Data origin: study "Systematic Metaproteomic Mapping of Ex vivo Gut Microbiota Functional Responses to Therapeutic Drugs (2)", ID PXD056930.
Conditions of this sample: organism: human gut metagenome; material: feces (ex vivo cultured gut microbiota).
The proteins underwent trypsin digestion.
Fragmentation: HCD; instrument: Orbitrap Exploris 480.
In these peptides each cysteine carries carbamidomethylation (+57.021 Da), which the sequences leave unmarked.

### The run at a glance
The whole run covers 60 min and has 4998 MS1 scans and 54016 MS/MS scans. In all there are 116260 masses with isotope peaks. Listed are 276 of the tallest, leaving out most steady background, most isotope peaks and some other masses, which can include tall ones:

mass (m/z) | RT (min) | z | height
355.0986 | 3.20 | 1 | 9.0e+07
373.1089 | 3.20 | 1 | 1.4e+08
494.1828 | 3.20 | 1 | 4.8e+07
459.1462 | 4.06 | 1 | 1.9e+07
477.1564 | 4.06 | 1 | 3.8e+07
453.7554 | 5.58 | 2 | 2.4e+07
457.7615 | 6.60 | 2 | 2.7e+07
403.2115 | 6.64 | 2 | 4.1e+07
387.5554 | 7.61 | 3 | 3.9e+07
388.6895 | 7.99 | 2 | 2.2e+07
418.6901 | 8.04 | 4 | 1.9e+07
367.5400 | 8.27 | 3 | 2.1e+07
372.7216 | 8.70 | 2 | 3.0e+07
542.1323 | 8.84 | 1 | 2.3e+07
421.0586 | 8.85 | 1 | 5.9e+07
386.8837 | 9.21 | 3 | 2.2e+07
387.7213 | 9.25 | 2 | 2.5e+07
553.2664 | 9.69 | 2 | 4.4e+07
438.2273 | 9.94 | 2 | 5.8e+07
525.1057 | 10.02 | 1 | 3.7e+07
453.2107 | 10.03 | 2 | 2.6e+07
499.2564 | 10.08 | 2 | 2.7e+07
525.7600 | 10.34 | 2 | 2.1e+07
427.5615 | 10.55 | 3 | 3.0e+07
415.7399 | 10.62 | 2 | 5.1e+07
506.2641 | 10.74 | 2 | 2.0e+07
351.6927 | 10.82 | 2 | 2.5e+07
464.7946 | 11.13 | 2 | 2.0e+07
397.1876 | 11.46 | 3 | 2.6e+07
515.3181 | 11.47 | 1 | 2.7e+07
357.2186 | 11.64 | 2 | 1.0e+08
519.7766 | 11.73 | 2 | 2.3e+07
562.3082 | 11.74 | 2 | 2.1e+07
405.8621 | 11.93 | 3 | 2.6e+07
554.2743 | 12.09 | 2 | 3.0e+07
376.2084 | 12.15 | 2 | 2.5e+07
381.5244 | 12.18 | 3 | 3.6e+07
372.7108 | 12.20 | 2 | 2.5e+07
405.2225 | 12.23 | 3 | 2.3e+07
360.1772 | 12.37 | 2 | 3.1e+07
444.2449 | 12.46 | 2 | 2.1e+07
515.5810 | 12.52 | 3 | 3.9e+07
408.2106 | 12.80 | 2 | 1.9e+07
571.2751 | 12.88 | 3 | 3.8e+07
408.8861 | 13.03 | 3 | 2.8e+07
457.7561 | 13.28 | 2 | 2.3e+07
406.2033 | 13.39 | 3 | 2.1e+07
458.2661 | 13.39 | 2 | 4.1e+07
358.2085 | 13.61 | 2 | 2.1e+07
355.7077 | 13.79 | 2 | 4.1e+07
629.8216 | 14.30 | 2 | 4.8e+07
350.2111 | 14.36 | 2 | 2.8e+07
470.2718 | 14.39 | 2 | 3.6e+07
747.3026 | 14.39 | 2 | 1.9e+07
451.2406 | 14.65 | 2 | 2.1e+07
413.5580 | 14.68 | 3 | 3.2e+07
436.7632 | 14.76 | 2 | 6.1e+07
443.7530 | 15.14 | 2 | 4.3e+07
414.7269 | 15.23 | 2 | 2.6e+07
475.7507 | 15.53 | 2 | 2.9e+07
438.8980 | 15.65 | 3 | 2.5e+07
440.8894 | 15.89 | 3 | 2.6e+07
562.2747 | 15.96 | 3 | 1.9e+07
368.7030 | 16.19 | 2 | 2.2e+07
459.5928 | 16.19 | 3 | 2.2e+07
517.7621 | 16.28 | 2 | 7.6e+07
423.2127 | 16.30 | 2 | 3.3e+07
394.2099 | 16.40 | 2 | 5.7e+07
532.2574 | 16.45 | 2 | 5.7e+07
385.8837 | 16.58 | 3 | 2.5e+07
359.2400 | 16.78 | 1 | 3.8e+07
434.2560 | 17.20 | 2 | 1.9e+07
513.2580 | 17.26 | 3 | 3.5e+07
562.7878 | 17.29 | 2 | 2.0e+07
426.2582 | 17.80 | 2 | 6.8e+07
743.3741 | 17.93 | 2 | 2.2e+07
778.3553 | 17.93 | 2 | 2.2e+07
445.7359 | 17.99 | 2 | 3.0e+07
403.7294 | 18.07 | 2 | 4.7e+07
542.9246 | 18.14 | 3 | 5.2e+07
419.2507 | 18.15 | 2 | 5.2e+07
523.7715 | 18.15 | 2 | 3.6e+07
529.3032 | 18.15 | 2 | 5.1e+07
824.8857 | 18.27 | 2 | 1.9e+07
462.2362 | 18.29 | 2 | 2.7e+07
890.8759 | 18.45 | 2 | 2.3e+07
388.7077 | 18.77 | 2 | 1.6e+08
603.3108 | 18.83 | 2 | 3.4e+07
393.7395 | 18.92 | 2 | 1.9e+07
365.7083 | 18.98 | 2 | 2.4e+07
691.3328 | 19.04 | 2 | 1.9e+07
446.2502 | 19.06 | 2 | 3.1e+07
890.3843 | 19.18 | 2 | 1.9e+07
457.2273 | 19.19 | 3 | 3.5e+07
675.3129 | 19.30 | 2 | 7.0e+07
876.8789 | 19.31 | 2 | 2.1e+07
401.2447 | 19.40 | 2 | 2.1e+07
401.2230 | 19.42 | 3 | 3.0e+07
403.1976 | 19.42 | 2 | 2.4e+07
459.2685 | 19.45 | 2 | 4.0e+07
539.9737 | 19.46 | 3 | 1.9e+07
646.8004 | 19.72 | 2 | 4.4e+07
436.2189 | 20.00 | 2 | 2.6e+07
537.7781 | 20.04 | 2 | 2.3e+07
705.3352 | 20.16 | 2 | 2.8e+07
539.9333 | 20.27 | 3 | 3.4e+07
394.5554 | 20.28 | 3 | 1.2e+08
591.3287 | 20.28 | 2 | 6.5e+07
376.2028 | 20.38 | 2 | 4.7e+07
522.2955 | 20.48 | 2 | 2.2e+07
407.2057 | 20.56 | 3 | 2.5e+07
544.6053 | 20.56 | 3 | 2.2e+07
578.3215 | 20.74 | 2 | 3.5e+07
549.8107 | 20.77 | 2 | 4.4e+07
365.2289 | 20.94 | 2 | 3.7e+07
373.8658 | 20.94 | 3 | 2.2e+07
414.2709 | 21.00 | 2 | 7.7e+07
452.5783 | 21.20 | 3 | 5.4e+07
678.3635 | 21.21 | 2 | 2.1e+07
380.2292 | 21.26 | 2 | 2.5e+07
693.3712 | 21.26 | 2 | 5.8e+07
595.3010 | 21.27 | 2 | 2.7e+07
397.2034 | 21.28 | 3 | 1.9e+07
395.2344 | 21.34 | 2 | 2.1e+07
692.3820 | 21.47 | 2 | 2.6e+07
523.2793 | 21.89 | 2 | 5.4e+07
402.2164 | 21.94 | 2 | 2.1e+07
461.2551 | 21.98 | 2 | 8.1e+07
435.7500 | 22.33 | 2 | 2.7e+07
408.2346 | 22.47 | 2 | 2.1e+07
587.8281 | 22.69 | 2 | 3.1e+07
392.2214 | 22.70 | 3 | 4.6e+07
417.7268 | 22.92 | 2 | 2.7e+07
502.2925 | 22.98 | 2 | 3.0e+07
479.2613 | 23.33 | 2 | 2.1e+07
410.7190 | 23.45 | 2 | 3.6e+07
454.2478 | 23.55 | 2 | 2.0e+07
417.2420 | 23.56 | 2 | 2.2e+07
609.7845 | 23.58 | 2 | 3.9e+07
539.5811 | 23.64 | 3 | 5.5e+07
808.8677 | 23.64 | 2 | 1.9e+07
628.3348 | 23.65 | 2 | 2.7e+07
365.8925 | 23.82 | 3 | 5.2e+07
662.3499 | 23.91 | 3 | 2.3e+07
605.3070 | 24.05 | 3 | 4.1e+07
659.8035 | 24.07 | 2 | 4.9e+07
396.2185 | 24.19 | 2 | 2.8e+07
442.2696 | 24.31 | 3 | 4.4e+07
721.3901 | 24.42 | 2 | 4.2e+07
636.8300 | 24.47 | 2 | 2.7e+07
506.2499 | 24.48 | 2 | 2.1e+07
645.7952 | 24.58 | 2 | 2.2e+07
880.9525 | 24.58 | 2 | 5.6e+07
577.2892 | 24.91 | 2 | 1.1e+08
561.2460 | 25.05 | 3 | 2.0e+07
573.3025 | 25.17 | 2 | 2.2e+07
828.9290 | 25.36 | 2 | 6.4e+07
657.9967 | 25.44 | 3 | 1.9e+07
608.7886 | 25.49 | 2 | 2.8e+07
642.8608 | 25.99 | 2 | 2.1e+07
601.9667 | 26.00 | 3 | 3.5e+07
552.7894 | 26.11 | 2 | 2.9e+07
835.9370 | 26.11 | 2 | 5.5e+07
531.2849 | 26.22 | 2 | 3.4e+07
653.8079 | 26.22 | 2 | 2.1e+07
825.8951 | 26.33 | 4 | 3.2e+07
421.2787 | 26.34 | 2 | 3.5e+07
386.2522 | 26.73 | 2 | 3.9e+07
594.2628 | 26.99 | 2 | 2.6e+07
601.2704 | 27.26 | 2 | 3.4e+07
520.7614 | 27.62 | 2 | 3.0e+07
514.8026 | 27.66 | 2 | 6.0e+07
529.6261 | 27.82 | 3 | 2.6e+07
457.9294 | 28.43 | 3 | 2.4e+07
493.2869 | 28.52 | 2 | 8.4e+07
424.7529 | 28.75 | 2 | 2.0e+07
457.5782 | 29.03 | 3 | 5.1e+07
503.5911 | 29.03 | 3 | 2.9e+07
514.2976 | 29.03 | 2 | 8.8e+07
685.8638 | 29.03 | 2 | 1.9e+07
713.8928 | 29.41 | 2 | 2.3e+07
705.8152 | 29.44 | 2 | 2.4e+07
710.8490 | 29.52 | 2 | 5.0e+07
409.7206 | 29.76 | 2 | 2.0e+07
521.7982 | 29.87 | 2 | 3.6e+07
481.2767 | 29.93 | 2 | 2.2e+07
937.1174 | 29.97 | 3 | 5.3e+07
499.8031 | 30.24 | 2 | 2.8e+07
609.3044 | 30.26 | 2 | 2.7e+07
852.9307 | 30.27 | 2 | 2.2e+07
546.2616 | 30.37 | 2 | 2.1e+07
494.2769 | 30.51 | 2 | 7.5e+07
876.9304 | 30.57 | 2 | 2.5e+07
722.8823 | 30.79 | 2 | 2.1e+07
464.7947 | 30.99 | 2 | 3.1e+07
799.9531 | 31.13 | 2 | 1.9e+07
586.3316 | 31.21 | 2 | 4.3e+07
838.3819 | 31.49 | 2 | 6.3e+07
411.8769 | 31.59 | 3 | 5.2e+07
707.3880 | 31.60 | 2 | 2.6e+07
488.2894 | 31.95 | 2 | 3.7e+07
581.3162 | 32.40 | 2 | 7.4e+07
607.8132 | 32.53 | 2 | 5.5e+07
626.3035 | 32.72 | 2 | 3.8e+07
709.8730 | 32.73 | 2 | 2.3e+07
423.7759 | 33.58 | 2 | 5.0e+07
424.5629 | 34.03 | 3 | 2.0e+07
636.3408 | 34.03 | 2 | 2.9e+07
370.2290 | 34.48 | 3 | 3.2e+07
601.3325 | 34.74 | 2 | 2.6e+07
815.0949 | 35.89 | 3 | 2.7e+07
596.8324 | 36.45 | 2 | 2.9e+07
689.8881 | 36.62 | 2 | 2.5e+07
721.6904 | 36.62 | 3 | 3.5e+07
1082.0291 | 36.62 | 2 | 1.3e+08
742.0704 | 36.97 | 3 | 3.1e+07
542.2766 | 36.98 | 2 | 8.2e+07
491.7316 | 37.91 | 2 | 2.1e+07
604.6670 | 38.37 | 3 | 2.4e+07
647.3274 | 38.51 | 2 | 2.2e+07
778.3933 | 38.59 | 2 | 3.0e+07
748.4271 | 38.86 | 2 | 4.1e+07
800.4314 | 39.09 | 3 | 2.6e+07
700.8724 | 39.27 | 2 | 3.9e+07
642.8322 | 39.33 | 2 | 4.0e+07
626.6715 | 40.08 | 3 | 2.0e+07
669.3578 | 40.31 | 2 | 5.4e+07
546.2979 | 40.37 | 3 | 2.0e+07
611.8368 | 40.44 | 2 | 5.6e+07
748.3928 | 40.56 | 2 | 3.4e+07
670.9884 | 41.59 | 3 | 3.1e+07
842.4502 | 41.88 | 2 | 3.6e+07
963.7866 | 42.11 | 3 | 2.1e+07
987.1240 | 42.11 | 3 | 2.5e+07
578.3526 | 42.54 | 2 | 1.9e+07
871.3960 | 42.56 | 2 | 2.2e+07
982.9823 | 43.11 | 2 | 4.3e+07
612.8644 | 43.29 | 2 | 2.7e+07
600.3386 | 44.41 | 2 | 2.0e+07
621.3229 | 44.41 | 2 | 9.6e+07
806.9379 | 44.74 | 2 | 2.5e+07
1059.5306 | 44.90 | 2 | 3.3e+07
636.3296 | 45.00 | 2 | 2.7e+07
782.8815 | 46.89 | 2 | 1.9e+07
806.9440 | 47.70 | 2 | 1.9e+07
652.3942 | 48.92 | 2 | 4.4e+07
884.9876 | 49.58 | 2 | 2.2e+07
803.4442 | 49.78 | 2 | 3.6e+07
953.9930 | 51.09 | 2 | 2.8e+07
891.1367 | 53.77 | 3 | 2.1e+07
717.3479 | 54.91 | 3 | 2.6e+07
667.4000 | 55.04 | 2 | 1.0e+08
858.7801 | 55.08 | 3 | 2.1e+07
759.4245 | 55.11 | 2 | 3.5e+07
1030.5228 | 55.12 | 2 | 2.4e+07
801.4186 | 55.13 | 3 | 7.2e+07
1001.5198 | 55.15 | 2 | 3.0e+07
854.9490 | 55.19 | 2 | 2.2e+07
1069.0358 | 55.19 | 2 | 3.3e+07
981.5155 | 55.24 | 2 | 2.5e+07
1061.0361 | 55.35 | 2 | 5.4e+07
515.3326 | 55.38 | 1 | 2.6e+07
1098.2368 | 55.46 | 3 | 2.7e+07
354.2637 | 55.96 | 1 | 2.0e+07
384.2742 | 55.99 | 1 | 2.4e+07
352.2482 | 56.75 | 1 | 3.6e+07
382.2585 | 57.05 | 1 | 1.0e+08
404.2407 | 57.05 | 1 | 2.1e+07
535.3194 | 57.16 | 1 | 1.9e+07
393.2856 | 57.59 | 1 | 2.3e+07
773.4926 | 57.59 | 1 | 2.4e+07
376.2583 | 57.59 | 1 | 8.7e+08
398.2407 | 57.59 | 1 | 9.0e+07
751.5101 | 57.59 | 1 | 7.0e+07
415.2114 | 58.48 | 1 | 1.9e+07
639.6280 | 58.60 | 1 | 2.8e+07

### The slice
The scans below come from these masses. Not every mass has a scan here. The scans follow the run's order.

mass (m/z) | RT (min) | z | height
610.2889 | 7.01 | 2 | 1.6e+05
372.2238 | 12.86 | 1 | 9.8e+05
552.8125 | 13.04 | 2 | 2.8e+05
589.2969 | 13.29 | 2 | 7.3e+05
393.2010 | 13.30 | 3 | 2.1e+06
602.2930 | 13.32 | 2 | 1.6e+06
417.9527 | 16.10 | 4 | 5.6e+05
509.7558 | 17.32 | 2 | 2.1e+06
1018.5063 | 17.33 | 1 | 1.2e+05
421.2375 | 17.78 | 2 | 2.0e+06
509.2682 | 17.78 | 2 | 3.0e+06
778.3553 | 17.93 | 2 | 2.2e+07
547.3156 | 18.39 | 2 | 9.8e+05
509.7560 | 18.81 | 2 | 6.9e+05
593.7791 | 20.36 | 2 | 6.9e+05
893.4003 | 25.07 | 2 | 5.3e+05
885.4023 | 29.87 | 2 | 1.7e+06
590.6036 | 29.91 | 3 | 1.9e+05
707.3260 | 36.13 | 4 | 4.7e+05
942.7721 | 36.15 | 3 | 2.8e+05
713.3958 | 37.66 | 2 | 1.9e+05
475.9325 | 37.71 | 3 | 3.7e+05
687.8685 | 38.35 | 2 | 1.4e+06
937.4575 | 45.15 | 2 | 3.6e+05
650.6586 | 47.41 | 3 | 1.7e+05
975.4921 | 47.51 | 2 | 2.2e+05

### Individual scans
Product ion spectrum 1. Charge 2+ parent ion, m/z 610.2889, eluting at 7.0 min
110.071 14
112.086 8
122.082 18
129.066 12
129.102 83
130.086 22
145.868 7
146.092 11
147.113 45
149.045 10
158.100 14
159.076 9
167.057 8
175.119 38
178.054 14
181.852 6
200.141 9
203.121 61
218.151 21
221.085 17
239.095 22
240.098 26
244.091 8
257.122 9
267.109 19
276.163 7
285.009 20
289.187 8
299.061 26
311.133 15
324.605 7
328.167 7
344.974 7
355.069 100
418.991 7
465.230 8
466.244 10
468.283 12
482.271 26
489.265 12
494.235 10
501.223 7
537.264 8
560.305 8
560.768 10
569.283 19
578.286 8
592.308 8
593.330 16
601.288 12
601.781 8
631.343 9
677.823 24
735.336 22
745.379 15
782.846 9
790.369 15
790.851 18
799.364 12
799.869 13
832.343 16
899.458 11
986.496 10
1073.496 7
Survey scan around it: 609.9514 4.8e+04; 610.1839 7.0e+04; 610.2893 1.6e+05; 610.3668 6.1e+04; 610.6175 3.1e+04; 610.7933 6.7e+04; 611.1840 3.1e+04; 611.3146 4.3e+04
Candidate: QQAM[Oxidation]NAAAEAAK
Assignment confidence: 0.99
What each peak is: y(1)-H2O = 129.102; y(1)-NH3 = 130.086; y(1) = 147.113; y(2)-H2O = 200.141; y(2) = 218.151; b(2)-NH3 = 240.098; b(2) = 257.122; y(3) = 289.187; b(3)-NH3 = 311.133; b(3) = 328.167; y(5) = 489.265; y(11)-H2O++ = 537.264; y(6) = 560.305; parent-H2O++ = 601.288; parent-NH3++ = 601.781; y(7) = 631.343; y(8) = 745.379; y(10)-CH4SO = 899.458; y(11)-H2O = 1073.496

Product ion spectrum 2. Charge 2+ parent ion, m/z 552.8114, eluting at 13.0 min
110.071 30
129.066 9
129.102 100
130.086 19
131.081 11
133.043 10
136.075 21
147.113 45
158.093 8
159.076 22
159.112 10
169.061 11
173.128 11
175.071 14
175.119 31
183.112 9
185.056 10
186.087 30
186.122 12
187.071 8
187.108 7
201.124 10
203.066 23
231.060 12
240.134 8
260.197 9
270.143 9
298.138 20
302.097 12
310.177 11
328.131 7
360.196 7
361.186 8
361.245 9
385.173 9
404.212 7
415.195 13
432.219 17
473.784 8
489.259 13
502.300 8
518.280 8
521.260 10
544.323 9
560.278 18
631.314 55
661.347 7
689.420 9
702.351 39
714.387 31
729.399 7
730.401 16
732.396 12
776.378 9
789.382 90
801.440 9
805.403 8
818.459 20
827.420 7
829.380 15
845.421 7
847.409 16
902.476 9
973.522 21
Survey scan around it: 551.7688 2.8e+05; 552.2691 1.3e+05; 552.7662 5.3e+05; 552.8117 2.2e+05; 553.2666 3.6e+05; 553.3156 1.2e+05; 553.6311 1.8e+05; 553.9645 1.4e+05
Candidate: TGKENTITIK
Assignment confidence: 0.90
What each peak is: y(1)-H2O = 129.102; y(1)-NH3 = 130.086; a(2) = 131.081; y(1) = 147.113; b(2) = 159.076; y(2) = 260.197; b(3)-NH3 = 270.143; y(3) = 361.245; y(8)++ = 473.784; y(9)++ = 502.300; b(6) = 631.314; y(6) = 689.420; y(7)-NH3 = 801.440; y(7) = 818.459; b(8)-H2O = 827.420

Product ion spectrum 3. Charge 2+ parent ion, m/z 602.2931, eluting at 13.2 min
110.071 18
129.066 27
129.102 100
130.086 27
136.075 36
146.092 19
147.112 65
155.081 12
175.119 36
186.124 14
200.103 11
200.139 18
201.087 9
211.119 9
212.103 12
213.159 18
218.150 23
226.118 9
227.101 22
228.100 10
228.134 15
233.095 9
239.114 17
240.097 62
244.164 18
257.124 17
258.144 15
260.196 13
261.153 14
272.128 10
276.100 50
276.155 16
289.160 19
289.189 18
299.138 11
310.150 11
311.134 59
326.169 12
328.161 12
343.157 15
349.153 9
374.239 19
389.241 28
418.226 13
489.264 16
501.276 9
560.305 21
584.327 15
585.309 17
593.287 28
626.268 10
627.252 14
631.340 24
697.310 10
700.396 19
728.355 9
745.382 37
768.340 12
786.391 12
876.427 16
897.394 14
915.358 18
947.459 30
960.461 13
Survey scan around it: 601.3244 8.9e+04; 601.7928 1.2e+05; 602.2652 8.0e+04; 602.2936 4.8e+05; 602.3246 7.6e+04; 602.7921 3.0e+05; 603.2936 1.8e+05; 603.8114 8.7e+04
Relative to scan 1, this peptide measures about 15.99 Da lighter. Recurring here: that scan's b(3), y(1), y(2), y(3), y(5), y(6), y(7) and y(8).
Candidate: QQAMNAAAEAAK
Assignment confidence: 0.99
What each peak is: y(1)-H2O = 129.102; y(1)-NH3 = 130.086; y(1) = 147.112; int. QA = 200.103; y(2)-H2O = 200.139; int. AE = 201.087; y(2) = 218.150; b(2)-H2O = 239.114; b(2)-NH3 = 240.097; b(2) = 257.124; y(3) = 289.189; b(3)-H2O = 310.150; b(3)-NH3 = 311.134; b(3) = 328.161; int. AAAE = 343.157; y(4) = 418.226; y(5) = 489.264; y(6) = 560.305; parent-H2O++ = 593.287; b(6)-H2O = 626.268; b(6)-NH3 = 627.252; y(7) = 631.340; b(7)-H2O = 697.310; y(8)-NH3 = 728.355; y(8) = 745.382; b(8)-H2O = 768.340; y(9) = 876.427; b(9)-H2O = 897.394; y(10) = 947.459

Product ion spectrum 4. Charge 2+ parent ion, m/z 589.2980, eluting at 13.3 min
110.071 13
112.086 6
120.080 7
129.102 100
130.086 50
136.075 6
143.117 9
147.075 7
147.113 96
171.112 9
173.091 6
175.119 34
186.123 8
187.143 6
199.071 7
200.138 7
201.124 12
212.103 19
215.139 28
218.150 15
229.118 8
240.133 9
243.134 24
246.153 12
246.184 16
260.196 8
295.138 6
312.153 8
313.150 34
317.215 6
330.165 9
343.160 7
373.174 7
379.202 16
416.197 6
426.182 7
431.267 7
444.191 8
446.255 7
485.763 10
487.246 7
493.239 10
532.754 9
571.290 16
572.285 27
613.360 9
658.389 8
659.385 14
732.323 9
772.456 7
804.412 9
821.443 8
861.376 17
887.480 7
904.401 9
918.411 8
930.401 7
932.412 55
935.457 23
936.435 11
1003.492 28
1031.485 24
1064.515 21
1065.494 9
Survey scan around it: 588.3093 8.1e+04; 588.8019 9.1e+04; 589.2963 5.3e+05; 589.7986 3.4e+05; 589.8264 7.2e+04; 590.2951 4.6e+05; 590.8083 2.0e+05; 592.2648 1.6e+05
Candidate: IEMSRDEAVK
Assignment confidence: 0.95
What each peak is: R-NH3 immonium = 112.086; y(1)-H2O = 129.102; y(1)-NH3 = 130.086; y(1) = 147.113; a(2) = 215.139; b(2) = 243.134; y(2) = 246.184; y(3) = 317.215; y(4) = 446.255; y(9)++ = 532.754; b(6) = 732.323; y(7) = 804.412; b(7) = 861.376; b(8) = 932.412; y(8) = 935.457; a(9) = 1003.492; b(9) = 1031.485; y(9) = 1064.515

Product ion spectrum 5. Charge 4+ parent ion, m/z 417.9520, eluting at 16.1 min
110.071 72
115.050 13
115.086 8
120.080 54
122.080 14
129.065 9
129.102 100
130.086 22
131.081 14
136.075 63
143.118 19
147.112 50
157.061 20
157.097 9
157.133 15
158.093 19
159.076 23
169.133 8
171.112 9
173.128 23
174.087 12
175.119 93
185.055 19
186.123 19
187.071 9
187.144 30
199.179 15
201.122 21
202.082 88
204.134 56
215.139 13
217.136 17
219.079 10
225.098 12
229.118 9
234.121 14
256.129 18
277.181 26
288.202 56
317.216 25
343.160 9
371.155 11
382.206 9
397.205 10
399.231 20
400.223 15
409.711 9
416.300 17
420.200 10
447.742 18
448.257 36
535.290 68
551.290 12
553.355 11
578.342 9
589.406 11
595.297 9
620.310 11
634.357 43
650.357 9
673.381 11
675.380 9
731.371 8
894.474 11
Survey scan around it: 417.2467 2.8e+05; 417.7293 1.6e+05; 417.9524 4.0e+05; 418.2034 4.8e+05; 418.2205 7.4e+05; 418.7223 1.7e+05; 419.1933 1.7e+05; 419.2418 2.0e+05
Candidate: no peptide assigned

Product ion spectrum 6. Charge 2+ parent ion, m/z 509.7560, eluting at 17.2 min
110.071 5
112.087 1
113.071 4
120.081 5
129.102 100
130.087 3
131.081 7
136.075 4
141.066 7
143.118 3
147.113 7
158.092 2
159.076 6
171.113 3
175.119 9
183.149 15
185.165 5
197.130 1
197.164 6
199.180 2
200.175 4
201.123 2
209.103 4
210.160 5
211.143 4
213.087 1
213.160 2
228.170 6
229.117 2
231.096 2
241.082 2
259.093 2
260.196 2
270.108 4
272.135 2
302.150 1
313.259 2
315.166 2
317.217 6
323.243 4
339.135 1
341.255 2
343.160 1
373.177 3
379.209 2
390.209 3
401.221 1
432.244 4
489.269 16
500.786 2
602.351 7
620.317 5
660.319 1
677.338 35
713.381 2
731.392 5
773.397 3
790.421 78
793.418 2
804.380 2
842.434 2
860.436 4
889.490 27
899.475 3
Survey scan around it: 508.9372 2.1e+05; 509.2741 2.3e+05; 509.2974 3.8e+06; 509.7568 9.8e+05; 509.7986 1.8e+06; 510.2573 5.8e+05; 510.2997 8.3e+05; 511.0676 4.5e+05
Candidate: GTEELGN[Deamidated]GLK
Assignment confidence: 0.99
What each peak is: y(1)-H2O = 129.102; y(1)-NH3 = 130.087; a(2) = 131.081; b(2)-H2O = 141.066; y(1) = 147.113; b(2) = 159.076; y(2) = 260.196; b(3)-H2O = 270.108; y(3) = 317.217; y(4) = 432.244; y(5) = 489.269; y(6) = 602.351; y(7)-H2O = 713.381; y(7) = 731.392; y(8) = 860.436

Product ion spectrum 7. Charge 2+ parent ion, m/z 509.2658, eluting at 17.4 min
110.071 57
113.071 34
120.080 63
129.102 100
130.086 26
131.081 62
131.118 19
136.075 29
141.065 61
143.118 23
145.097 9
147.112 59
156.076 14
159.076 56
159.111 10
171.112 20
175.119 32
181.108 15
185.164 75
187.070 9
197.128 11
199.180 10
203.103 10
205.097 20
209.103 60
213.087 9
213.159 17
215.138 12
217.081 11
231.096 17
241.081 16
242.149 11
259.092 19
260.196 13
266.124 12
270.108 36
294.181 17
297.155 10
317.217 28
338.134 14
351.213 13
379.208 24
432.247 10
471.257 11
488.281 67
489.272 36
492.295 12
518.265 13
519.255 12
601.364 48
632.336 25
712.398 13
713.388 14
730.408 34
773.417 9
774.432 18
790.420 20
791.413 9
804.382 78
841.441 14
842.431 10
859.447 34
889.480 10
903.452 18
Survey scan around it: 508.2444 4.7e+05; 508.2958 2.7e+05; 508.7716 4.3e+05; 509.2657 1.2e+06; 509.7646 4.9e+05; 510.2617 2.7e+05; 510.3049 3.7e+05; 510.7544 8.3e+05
Against scan 6, the neutral mass is about 0.98 Da lighter. Recurring here: that scan's b(2), y(1), y(2) and y(3). Moved by the same mass: that scan's y(5) to 488.281, y(6) to 601.364, y(7) to 730.408, y(8) to 859.447.
Candidate: GTEELGNGLK
Assignment confidence: 0.99
What each peak is: y(1)-H2O = 129.102; y(1)-NH3 = 130.086; a(2) = 131.081; b(2)-H2O = 141.065; y(1) = 147.112; b(2) = 159.076; y(2) = 260.196; b(3)-H2O = 270.108; y(3) = 317.217; y(5)-NH3 = 471.257; y(5) = 488.281; y(6) = 601.364; y(7)-H2O = 712.398; y(7) = 730.408; y(8)-H2O = 841.441; y(8) = 859.447

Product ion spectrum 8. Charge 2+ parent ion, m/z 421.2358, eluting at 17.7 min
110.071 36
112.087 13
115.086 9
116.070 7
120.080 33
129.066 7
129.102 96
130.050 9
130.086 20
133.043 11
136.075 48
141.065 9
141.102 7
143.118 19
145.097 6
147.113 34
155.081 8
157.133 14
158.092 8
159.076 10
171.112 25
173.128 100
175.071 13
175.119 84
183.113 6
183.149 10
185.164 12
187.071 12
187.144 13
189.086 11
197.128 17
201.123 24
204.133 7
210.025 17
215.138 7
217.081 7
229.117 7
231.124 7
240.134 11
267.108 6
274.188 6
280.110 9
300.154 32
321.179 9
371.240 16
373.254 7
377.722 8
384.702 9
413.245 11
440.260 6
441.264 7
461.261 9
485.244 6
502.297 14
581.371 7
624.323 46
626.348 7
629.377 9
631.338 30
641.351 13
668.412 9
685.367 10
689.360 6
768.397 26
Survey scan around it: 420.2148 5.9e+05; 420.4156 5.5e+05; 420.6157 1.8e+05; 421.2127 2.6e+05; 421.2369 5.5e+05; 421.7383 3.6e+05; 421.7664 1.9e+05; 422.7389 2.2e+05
Candidate: unknown
Part of the spectrum fits: LGELADSEEEKKHEEVVR, 5+, precursor 420.21. Ions: b(2) = 171.112; y(1) = 175.119; y(2) = 274.188; b(3) = 300.154; y(3) = 373.254; y(4) = 502.297; y(5) = 631.338; y(6) = 768.397

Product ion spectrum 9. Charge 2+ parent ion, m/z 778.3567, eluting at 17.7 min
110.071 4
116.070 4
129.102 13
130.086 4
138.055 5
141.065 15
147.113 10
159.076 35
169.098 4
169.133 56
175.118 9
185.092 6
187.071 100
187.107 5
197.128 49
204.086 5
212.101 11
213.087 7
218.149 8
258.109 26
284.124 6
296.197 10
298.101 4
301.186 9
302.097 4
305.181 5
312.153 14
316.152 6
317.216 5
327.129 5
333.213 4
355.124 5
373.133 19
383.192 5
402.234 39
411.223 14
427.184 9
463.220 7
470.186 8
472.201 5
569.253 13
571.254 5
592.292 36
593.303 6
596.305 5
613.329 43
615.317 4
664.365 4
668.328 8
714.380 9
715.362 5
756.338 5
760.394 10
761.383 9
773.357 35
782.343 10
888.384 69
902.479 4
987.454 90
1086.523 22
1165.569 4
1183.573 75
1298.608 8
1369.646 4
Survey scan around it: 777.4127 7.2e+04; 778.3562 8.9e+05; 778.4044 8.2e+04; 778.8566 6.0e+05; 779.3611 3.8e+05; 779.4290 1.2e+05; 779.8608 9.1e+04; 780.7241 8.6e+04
Candidate: GEADPVVDCPNPSAK
Assignment confidence: 0.99
What each peak is: y(1)-H2O = 129.102; y(1)-NH3 = 130.086; y(1) = 147.113; a(2) = 159.076; int. PV-CO = 169.133; int. PS = 185.092; b(2) = 187.071; int. PV = 197.128; int. PN = 212.101; int. DP = 213.087; y(2) = 218.149; b(3) = 258.109; int. ADP = 284.124; int. PVV = 296.197; y(3) = 305.181; int. DPV = 312.153; b(4)-H2O = 355.124; b(4) = 373.133; int. ADPV = 383.192; y(4) = 402.234; int. DPVV = 411.223; b(5) = 470.186; b(6) = 569.253; int. PVVDC = 571.254; y(11)++ = 592.292; y(6)-NH3 = 596.305; y(6) = 613.329; b(7) = 668.328; y(7)-NH3 = 756.338; y(7) = 773.357; y(8) = 888.384; y(9) = 987.454; y(10) = 1086.523; y(11)-H2O = 1165.569; y(11) = 1183.573; y(12) = 1298.608; y(13) = 1369.646

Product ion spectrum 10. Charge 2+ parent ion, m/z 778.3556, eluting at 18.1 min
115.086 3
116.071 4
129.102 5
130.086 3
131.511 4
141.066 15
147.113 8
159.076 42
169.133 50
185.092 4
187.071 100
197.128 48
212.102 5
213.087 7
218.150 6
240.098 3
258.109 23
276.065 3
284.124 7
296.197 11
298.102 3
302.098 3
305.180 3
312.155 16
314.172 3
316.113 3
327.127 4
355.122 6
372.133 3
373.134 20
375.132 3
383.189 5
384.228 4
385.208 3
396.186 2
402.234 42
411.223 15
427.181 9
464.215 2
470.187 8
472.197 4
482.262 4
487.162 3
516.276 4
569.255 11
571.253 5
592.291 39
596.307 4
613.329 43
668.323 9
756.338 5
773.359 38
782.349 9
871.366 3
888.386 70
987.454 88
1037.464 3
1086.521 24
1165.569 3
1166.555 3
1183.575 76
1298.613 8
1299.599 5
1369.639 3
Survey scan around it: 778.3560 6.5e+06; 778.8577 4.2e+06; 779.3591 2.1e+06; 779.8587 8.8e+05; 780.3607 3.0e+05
Same precursor as scan 9 and at about the same time. The peaks in common include scan 9's y(7), y(8), y(9), y(10), y(11), y(11)++, y(12) and y(13).
Candidate: GEADPVVDCPNPSAK
Assignment confidence: 0.99
What each peak is: y(1)-H2O = 129.102; y(1)-NH3 = 130.086; y(1) = 147.113; a(2) = 159.076; int. PV-CO = 169.133; int. PS = 185.092; b(2) = 187.071; int. PV = 197.128; int. PN = 212.102; int. DP = 213.087; y(2) = 218.150; b(3)-H2O = 240.098; b(3) = 258.109; int. DC = 276.065; int. ADP = 284.124; int. PVV = 296.197; int. EAD-H2O = 298.102; y(3) = 305.180; int. DPV = 312.155; int. VVD = 314.172; int. EAD = 316.113; b(4)-H2O = 355.122; int. CPN = 372.133; b(4) = 373.134; int. VDC = 375.132; int. ADPV = 383.189; y(4)-NH3 = 385.208; int. PNPS = 396.186; y(4) = 402.234; int. DPVV = 411.223; b(5) = 470.187; int. DCPN = 487.162; y(5) = 516.276; b(6) = 569.255; int. PVVDC = 571.253; y(11)++ = 592.291; y(6)-NH3 = 596.307; y(6) = 613.329; b(7) = 668.323; y(7)-NH3 = 756.338; y(7) = 773.359; y(8)-NH3 = 871.366; y(8) = 888.386; y(9) = 987.454; y(10) = 1086.521; y(11)-H2O = 1165.569; y(11)-NH3 = 1166.555; y(11) = 1183.575; y(12) = 1298.613; y(13) = 1369.639

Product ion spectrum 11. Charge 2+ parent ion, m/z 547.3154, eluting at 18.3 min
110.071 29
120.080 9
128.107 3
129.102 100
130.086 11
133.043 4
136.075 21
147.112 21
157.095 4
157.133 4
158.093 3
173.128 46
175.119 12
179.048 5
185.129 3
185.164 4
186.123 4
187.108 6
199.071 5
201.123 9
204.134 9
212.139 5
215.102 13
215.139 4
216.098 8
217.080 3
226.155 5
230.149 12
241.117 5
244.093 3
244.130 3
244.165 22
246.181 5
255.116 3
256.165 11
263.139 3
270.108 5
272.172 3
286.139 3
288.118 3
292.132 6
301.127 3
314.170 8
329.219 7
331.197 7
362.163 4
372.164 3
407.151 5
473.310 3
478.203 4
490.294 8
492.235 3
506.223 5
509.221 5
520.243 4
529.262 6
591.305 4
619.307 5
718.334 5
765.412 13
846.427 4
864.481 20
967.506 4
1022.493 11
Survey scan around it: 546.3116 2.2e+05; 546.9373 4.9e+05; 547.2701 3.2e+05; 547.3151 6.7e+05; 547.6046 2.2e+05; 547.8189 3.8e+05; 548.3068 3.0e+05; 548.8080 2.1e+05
Candidate: TKVYENIVK
Assignment confidence: 0.99
What each peak is: y(1)-H2O = 129.102; y(1)-NH3 = 130.086; Y immonium = 136.075; y(1) = 147.112; b(2)-H2O = 212.139; b(2) = 230.149; y(2) = 246.181; b(3) = 329.219; y(4) = 473.310; int. VYEN = 506.223; int. YENI = 520.243; b(6)-NH3 = 718.334; y(6) = 765.412; y(7) = 864.481

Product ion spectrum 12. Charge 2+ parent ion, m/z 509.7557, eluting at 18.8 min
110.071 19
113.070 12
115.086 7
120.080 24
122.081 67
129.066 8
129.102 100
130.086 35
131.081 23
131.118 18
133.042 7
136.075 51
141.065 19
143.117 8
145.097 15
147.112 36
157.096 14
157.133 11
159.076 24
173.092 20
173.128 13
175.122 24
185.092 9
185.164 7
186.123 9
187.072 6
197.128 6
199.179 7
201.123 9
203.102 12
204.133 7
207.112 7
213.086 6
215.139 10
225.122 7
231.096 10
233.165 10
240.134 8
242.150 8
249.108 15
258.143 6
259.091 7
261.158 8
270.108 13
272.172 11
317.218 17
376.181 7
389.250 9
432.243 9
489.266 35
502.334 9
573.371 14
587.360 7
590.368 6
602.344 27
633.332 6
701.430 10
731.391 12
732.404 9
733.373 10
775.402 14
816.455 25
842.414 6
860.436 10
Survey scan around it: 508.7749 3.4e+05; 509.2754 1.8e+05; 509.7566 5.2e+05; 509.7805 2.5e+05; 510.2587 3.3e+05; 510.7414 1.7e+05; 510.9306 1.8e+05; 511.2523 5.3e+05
The same precursor as scan 6, but 2 min later. The peaks in common include scan 6's b(2), y(1), y(3), y(4), y(5), y(6), y(7) and y(8).
Candidate: GTEELGN[Deamidated]GLK
Assignment confidence: 0.99
What each peak is: y(1)-H2O = 129.102; y(1)-NH3 = 130.086; a(2) = 131.081; b(2)-H2O = 141.065; y(1) = 147.112; b(2) = 159.076; b(3)-H2O = 270.108; y(3) = 317.218; y(4) = 432.243; y(5) = 489.266; y(6) = 602.344; y(7) = 731.391; y(8) = 860.436

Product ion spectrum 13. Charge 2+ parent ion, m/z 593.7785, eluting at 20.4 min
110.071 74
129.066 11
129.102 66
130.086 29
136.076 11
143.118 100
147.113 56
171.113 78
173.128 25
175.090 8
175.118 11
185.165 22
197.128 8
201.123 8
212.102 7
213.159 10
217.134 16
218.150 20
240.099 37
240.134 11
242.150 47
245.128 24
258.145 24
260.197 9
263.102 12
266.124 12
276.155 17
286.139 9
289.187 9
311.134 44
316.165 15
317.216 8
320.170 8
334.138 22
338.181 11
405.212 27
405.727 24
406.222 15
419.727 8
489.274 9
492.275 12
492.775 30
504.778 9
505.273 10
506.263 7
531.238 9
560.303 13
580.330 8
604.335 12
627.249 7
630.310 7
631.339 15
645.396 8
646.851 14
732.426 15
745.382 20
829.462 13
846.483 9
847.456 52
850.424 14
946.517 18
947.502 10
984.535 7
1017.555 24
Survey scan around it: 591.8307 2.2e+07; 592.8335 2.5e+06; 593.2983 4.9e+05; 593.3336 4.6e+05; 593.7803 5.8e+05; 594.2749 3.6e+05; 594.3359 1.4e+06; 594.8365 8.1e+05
Against scan 3, this peptide measures about 17.03 Da lighter. The peaks in common include scan 3's y(1), y(2), y(3), y(6), y(7) and y(8). Moved by the same mass: that scan's b(2) to 240.099, b(3) to 311.134.
Candidate: [Gln->pyro-Glu]-QQAMNAAAEAAK
Assignment confidence: 0.99
What each peak is: y(1)-H2O = 129.102; y(1)-NH3 = 130.086; y(1) = 147.113; y(2)-NH3 = 201.123; a(2) = 212.102; y(2) = 218.150; b(2) = 240.099; y(3) = 289.187; b(3) = 311.134; y(6) = 560.303; b(6) = 627.249; y(7) = 631.339; y(8) = 745.382

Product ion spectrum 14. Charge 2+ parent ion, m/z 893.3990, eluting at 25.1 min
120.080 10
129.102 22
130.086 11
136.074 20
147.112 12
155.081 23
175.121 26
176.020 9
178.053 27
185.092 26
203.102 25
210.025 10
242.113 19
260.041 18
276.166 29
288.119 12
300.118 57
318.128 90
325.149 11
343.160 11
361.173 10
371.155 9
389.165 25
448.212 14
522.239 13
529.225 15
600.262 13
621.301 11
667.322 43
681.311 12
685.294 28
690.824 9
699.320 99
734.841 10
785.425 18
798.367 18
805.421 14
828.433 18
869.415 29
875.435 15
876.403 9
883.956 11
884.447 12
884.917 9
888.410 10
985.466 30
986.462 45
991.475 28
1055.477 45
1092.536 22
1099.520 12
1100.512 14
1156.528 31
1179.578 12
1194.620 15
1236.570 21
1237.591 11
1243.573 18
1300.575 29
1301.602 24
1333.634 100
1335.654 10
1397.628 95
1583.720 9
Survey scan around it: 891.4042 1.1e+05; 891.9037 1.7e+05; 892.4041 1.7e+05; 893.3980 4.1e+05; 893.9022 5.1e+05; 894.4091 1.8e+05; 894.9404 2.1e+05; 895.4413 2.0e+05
Candidate: TTDAPGSTGEALYM[Oxidation]AER
Assignment confidence: 0.99
What each peak is: Y immonium = 136.074; int. PG = 155.081; y(1) = 175.121; b(2)-H2O = 185.092; b(2) = 203.102; int. PGS = 242.113; int. TDA = 288.119; b(3)-H2O = 300.118; b(3) = 318.128; int. PGST = 343.160; a(4) = 361.173; b(4)-H2O = 371.155; b(4) = 389.165; y(4) = 522.239; int. PGSTGE = 529.225; y(5)-CH4SO = 621.301; y(13)-CH4SO++ = 667.322; y(5) = 685.294; y(13)++ = 699.320; y(14)++ = 734.841; y(6) = 798.367; y(7)-CH4SO = 805.421; y(7) = 869.415; y(9)-CH4SO = 991.475; y(9) = 1055.477; y(10) = 1156.528; y(11) = 1243.573; y(12) = 1300.575; y(13)-CH4SO = 1333.634; y(13) = 1397.628

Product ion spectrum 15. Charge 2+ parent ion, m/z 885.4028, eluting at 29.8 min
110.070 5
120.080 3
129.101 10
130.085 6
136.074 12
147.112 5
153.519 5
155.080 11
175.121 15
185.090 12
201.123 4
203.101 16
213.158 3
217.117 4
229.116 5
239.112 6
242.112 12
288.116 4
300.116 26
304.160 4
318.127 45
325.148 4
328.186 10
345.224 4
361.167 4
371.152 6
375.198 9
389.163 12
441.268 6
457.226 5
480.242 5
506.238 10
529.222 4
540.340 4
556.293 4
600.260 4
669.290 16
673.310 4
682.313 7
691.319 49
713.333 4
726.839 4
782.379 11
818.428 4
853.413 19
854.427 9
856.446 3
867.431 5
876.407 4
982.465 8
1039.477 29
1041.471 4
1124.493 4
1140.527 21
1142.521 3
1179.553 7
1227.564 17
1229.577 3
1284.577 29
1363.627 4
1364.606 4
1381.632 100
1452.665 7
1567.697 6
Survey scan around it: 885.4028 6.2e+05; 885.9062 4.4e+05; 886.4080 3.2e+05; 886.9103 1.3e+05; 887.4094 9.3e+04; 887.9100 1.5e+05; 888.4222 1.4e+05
Relative to scan 14, the neutral mass is about 15.99 Da lighter. Recurring here: that scan's b(2), b(3), b(4) and y(1). Shifted by that mass: scan 14's y(4) to 506.238, y(5) to 669.290, y(6) to 782.379, y(7) to 853.413, y(9) to 1039.477.
Candidate: TTDAPGSTGEALYMAER
Assignment confidence: 0.99
What each peak is: Y immonium = 136.074; int. PG = 155.080; y(1) = 175.121; b(2)-H2O = 185.090; b(2) = 203.101; int. PGS = 242.112; int. TDA = 288.116; b(3)-H2O = 300.116; y(2) = 304.160; b(3) = 318.127; a(4) = 361.167; b(4)-H2O = 371.152; y(3) = 375.198; b(4) = 389.163; y(4) = 506.238; int. PGSTGE = 529.222; y(5) = 669.290; y(13)-H2O++ = 682.313; y(13)++ = 691.319; y(14)++ = 726.839; y(6) = 782.379; y(7) = 853.413; y(8) = 982.465; y(9) = 1039.477; y(10) = 1140.527; y(11) = 1227.564; y(12) = 1284.577; y(13)-H2O = 1363.627; y(13)-NH3 = 1364.606; y(13) = 1381.632; y(14) = 1452.665; y(15) = 1567.697

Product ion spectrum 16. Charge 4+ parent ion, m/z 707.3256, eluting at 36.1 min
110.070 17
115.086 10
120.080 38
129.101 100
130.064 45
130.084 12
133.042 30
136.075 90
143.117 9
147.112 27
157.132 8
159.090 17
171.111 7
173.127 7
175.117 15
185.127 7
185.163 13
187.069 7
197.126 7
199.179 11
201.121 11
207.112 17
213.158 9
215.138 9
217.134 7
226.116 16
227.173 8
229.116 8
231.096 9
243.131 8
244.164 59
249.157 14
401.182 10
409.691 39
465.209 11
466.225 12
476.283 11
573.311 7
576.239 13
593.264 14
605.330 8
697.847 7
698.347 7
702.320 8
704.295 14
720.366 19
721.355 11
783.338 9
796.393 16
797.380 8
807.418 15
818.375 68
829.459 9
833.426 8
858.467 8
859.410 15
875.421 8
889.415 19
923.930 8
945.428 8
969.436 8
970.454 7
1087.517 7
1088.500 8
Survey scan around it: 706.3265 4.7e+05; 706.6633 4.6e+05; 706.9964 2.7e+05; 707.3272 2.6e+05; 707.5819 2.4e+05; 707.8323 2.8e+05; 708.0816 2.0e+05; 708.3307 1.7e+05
Candidate: AYEIKDISGYTHGVGWCAPQQGTCK
Assignment confidence: 0.90
What each peak is: H immonium = 110.070; y(1)-H2O = 129.101; y(1)-NH3 = 130.084; C(cam) immonium = 133.042; Y immonium = 136.075; y(1) = 147.112; W immonium = 159.090; a(2) = 207.112; y(7)-NH3++ = 401.182; y(7)++ = 409.691; y(4) = 465.209; y(5)-NH3 = 576.239; y(5) = 593.264; b(5) = 605.330; y(6)-NH3 = 704.295; b(6) = 720.366; b(15)++ = 796.393; y(7) = 818.375; b(7) = 833.426; y(8) = 889.415; b(17)++ = 969.436

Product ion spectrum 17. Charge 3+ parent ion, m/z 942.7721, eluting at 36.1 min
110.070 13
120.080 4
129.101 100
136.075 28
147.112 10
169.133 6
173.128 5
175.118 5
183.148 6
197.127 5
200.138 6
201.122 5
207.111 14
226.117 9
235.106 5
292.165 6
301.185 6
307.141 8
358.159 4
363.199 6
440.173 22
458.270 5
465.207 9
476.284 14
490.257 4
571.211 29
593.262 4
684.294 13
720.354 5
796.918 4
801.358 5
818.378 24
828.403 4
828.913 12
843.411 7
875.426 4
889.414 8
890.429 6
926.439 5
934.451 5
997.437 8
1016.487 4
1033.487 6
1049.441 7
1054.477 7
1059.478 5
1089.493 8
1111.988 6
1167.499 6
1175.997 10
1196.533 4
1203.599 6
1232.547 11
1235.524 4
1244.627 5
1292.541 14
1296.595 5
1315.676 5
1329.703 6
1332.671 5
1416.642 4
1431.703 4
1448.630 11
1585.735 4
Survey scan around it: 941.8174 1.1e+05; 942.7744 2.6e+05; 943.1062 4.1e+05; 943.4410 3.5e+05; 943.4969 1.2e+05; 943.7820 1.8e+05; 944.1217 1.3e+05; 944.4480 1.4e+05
Same neutral mass as scan 16, in a different charge state and at about the same time. The peaks in common include scan 16's b(6), y(1), y(4), y(5), y(7) and y(8).
Candidate: AYEIKDISGYTHGVGWCAPQQGTCK
Assignment confidence: 0.99
What each peak is: H immonium = 110.070; y(1)-H2O = 129.101; Y immonium = 136.075; y(1) = 147.112; a(2) = 207.111; b(2) = 235.106; y(2) = 307.141; y(4) = 465.207; y(5) = 593.262; b(6) = 720.354; y(7)-NH3 = 801.358; y(7) = 818.378; y(8) = 889.414; y(18)++ = 997.437; y(9) = 1049.441; y(10) = 1235.524; y(11) = 1292.541; y(23)++ = 1296.595; y(13) = 1448.630

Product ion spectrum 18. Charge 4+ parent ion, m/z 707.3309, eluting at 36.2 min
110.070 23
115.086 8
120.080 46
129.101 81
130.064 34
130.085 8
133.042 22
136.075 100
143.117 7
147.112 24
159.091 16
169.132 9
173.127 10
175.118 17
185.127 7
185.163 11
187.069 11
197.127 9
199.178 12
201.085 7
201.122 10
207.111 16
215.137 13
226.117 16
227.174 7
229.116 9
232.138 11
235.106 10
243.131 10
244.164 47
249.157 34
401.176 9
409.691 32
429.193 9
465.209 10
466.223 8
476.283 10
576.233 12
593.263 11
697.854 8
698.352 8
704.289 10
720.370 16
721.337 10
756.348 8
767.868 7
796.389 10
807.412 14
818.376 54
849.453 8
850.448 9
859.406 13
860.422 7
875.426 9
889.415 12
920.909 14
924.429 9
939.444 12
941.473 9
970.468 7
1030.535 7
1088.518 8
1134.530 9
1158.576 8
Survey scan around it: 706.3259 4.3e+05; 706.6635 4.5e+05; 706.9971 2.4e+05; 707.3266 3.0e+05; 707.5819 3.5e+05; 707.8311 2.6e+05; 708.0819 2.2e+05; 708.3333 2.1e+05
The same neutral mass as scan 17, in a different charge state and at about the same time. Recurring here: scan 17's b(2), y(1), y(4), y(5), y(7) and y(8).
Candidate: AYEIKDISGYTHGVGWCAPQQGTCK
Assignment confidence: 0.90
What each peak is: H immonium = 110.070; y(1)-H2O = 129.101; y(1)-NH3 = 130.085; C(cam) immonium = 133.042; Y immonium = 136.075; y(1) = 147.112; W immonium = 159.091; a(2) = 207.111; b(2) = 235.106; y(7)-NH3++ = 401.176; y(7)++ = 409.691; y(4) = 465.209; y(5)-NH3 = 576.233; y(5) = 593.263; y(6)-NH3 = 704.289; b(14)++ = 767.868; b(15)++ = 796.389; y(7) = 818.376; y(8) = 889.415

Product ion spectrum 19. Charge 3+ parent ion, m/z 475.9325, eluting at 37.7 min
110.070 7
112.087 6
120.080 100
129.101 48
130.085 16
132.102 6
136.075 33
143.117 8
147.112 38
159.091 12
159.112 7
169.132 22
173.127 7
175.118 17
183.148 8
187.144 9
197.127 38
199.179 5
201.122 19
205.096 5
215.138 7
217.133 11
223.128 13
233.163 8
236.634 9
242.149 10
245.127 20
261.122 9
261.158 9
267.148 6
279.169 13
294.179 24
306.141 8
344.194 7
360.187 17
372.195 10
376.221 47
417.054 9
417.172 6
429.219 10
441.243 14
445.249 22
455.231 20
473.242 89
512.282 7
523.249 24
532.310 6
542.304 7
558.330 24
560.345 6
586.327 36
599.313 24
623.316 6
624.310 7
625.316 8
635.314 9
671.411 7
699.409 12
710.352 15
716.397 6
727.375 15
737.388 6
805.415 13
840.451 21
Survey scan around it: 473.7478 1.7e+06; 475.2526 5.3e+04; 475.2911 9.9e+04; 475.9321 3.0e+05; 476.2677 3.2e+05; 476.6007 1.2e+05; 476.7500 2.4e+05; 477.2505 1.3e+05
Candidate: RTNTILQSAFFK
Assignment confidence: 0.99
What each peak is: R-NH3 immonium = 112.087; F immonium = 120.080; y(1)-H2O = 129.101; y(1)-NH3 = 130.085; y(1) = 147.112; int. TI-CO = 187.144; int. TI-H2O = 197.127; int. TI = 215.138; int. LQ = 242.149; y(2) = 294.179; int. SAF = 306.141; b(3) = 372.195; y(3) = 441.243; a(4) = 445.249; b(4)-H2O = 455.231; b(4) = 473.242; y(4) = 512.282; a(5) = 558.330; b(5) = 586.327; y(5) = 599.313; a(6) = 671.411; b(6) = 699.409; y(6)-NH3 = 710.352; y(6) = 727.375; y(7) = 840.451

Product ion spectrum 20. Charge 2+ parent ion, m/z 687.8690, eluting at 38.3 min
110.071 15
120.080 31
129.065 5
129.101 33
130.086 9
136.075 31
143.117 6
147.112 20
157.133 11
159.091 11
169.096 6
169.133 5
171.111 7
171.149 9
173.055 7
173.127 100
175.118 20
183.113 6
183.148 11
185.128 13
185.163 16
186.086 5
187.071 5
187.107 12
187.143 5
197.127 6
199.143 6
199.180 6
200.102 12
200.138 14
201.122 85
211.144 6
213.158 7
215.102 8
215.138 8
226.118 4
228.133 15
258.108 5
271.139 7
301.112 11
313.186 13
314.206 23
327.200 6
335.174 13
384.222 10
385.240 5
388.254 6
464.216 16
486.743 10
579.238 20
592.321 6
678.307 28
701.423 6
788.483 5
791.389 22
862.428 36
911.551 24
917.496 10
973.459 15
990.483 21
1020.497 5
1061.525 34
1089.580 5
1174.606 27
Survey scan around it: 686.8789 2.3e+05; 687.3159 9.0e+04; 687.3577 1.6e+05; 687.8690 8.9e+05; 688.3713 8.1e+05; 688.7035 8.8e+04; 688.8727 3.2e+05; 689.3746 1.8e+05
Candidate: TVLAQAIVDEGMK
Assignment confidence: 0.99
What each peak is: y(1)-H2O = 129.101; y(1)-NH3 = 130.086; y(1) = 147.112; int. LA-CO = 157.133; a(2) = 173.127; b(2)-H2O = 183.113; int. LA = 185.128; int. VL-CO = 185.163; int. EG = 187.071; int. VD-CO = 187.107; int. AQ = 200.102; b(2) = 201.122; int. VL = 213.158; int. VD = 215.102; int. AQA = 271.139; int. LAQ = 313.186; b(3) = 314.206; y(3) = 335.174; int. LAQA = 384.222; b(4) = 385.240; y(4) = 464.216; y(9)-H2O++ = 486.743; y(5) = 579.238; y(6) = 678.307; y(7) = 791.389; y(8) = 862.428; y(9)-NH3 = 973.459; y(9) = 990.483; y(10) = 1061.525; y(11) = 1174.606

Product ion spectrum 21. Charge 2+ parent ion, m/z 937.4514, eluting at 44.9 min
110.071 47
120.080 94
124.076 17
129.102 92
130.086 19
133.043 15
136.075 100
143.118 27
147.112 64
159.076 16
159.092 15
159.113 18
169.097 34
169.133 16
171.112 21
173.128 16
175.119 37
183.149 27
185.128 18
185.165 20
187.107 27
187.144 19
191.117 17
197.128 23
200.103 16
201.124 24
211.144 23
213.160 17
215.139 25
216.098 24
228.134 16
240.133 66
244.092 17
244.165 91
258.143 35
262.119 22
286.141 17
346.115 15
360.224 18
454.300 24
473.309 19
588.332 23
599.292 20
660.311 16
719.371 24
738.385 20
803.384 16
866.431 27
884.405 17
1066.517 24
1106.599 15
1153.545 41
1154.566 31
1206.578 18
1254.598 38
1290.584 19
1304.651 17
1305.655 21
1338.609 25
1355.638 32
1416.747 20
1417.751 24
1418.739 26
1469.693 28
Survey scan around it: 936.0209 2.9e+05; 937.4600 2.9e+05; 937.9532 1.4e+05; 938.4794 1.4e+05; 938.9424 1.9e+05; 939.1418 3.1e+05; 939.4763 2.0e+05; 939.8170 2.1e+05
Candidate: VSAFNTTSEAFMDLNVK
Assignment confidence: 0.99
What each peak is: F immonium = 120.080; y(1)-H2O = 129.102; y(1)-NH3 = 130.086; y(1) = 147.112; a(2) = 159.113; b(2)-H2O = 169.097; b(2) = 187.107; b(3)-H2O = 240.133; b(3) = 258.143; y(3) = 360.224; y(4) = 473.309; y(5) = 588.332; y(6) = 719.371; y(7) = 866.431; y(9) = 1066.517; y(10) = 1153.545; y(11) = 1254.598; y(12)-NH3 = 1338.609; y(12) = 1355.638; y(13) = 1469.693

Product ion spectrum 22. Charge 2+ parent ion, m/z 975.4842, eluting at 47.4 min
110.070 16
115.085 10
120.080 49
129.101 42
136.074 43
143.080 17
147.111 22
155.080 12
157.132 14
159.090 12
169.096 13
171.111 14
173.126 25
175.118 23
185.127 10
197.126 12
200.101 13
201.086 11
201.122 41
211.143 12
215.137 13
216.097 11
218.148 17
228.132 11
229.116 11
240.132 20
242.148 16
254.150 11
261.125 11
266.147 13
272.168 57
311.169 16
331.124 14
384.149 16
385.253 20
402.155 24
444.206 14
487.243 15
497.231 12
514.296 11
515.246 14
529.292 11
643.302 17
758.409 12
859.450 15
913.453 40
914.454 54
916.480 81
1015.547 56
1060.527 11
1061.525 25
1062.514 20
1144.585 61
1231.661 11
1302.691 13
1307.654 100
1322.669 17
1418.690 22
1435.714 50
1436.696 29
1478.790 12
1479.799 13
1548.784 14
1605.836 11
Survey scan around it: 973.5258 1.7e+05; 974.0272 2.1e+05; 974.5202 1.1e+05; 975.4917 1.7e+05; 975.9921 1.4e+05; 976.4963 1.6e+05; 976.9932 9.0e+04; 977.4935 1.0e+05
Candidate: AAGSDLQYEVGTMIEIPR
Assignment confidence: 0.99
What each peak is: a(2) = 115.085; Y immonium = 136.074; b(2) = 143.080; y(1) = 175.118; b(3) = 200.101; int. DL-CO = 201.122; int. IP = 211.143; int. AGS = 216.097; int. DL = 229.116; int. LQ = 242.148; y(2) = 272.168; int. AGSD = 331.124; b(5)-H2O = 384.149; y(3) = 385.253; b(5) = 402.155; int. SDLQ = 444.206; a(6) = 487.243; b(6)-H2O = 497.231; y(4) = 514.296; b(6) = 515.246; b(7) = 643.302; y(6) = 758.409; y(7) = 859.450; y(8) = 916.480; y(9) = 1015.547; y(10) = 1144.585; y(11) = 1307.654; y(12)-NH3 = 1418.690; y(12) = 1435.714; b(14) = 1436.696; y(13) = 1548.784

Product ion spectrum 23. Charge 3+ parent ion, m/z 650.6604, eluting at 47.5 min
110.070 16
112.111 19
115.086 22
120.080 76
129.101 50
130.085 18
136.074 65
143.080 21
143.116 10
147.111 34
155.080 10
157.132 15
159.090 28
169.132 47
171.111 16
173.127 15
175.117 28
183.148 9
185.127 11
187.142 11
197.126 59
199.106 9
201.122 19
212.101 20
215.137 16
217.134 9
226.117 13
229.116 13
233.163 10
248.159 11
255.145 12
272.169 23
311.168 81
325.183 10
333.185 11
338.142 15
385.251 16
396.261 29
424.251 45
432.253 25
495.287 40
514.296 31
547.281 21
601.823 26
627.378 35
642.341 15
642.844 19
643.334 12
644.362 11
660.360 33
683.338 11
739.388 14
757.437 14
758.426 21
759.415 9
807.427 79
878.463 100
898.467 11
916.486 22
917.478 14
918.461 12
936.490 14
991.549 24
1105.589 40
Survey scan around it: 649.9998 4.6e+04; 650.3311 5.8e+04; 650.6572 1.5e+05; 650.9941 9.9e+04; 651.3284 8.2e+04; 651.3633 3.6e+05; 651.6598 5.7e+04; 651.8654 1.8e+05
Same neutral mass as scan 22, at another charge and at about the same time. Recurring here: scan 22's b(2), y(1), y(2), y(3), y(4), y(6) and y(8).
Candidate: AAGSDLQYEVGTMIEIPR
Assignment confidence: 0.90
What each peak is: a(2) = 115.086; Y immonium = 136.074; b(2) = 143.080; y(1) = 175.117; y(2)-NH3 = 255.145; y(2) = 272.169; y(3) = 385.251; y(4) = 514.296; y(5) = 627.378; y(6) = 758.426; y(8)-H2O = 898.467; y(8) = 916.486

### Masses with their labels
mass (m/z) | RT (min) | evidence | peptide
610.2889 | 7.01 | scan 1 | QQAM[Oxidation]NAAAEAAK
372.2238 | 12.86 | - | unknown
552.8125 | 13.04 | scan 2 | TGKENTITIK
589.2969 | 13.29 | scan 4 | IEMSRDEAVK
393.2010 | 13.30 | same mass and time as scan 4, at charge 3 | IEMSRDEAVK
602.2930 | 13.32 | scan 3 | QQAMNAAAEAAK
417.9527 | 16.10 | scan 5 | unknown
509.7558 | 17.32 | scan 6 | GTEELGN[Deamidated]GLK
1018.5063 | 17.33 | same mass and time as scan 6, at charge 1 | GTEELGN[Deamidated]GLK
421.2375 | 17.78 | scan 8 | unknown
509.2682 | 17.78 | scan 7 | GTEELGNGLK
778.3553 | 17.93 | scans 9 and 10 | GEADPVVDCPNPSAK
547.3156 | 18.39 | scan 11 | TKVYENIVK
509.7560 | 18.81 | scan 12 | GTEELGN[Deamidated]GLK
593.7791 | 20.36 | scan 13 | [Gln->pyro-Glu]-QQAMNAAAEAAK
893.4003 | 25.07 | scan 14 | TTDAPGSTGEALYM[Oxidation]AER
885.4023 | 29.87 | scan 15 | TTDAPGSTGEALYMAER
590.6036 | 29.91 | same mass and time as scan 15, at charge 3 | TTDAPGSTGEALYMAER
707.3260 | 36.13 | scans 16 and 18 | AYEIKDISGYTHGVGWCAPQQGTCK
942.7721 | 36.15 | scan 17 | AYEIKDISGYTHGVGWCAPQQGTCK
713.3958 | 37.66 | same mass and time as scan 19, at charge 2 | RTNTILQSAFFK
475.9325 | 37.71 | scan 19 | RTNTILQSAFFK
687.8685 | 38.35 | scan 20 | TVLAQAIVDEGMK
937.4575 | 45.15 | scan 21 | VSAFNTTSEAFMDLNVK
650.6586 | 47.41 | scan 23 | AAGSDLQYEVGTMIEIPR
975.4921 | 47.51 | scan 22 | AAGSDLQYEVGTMIEIPR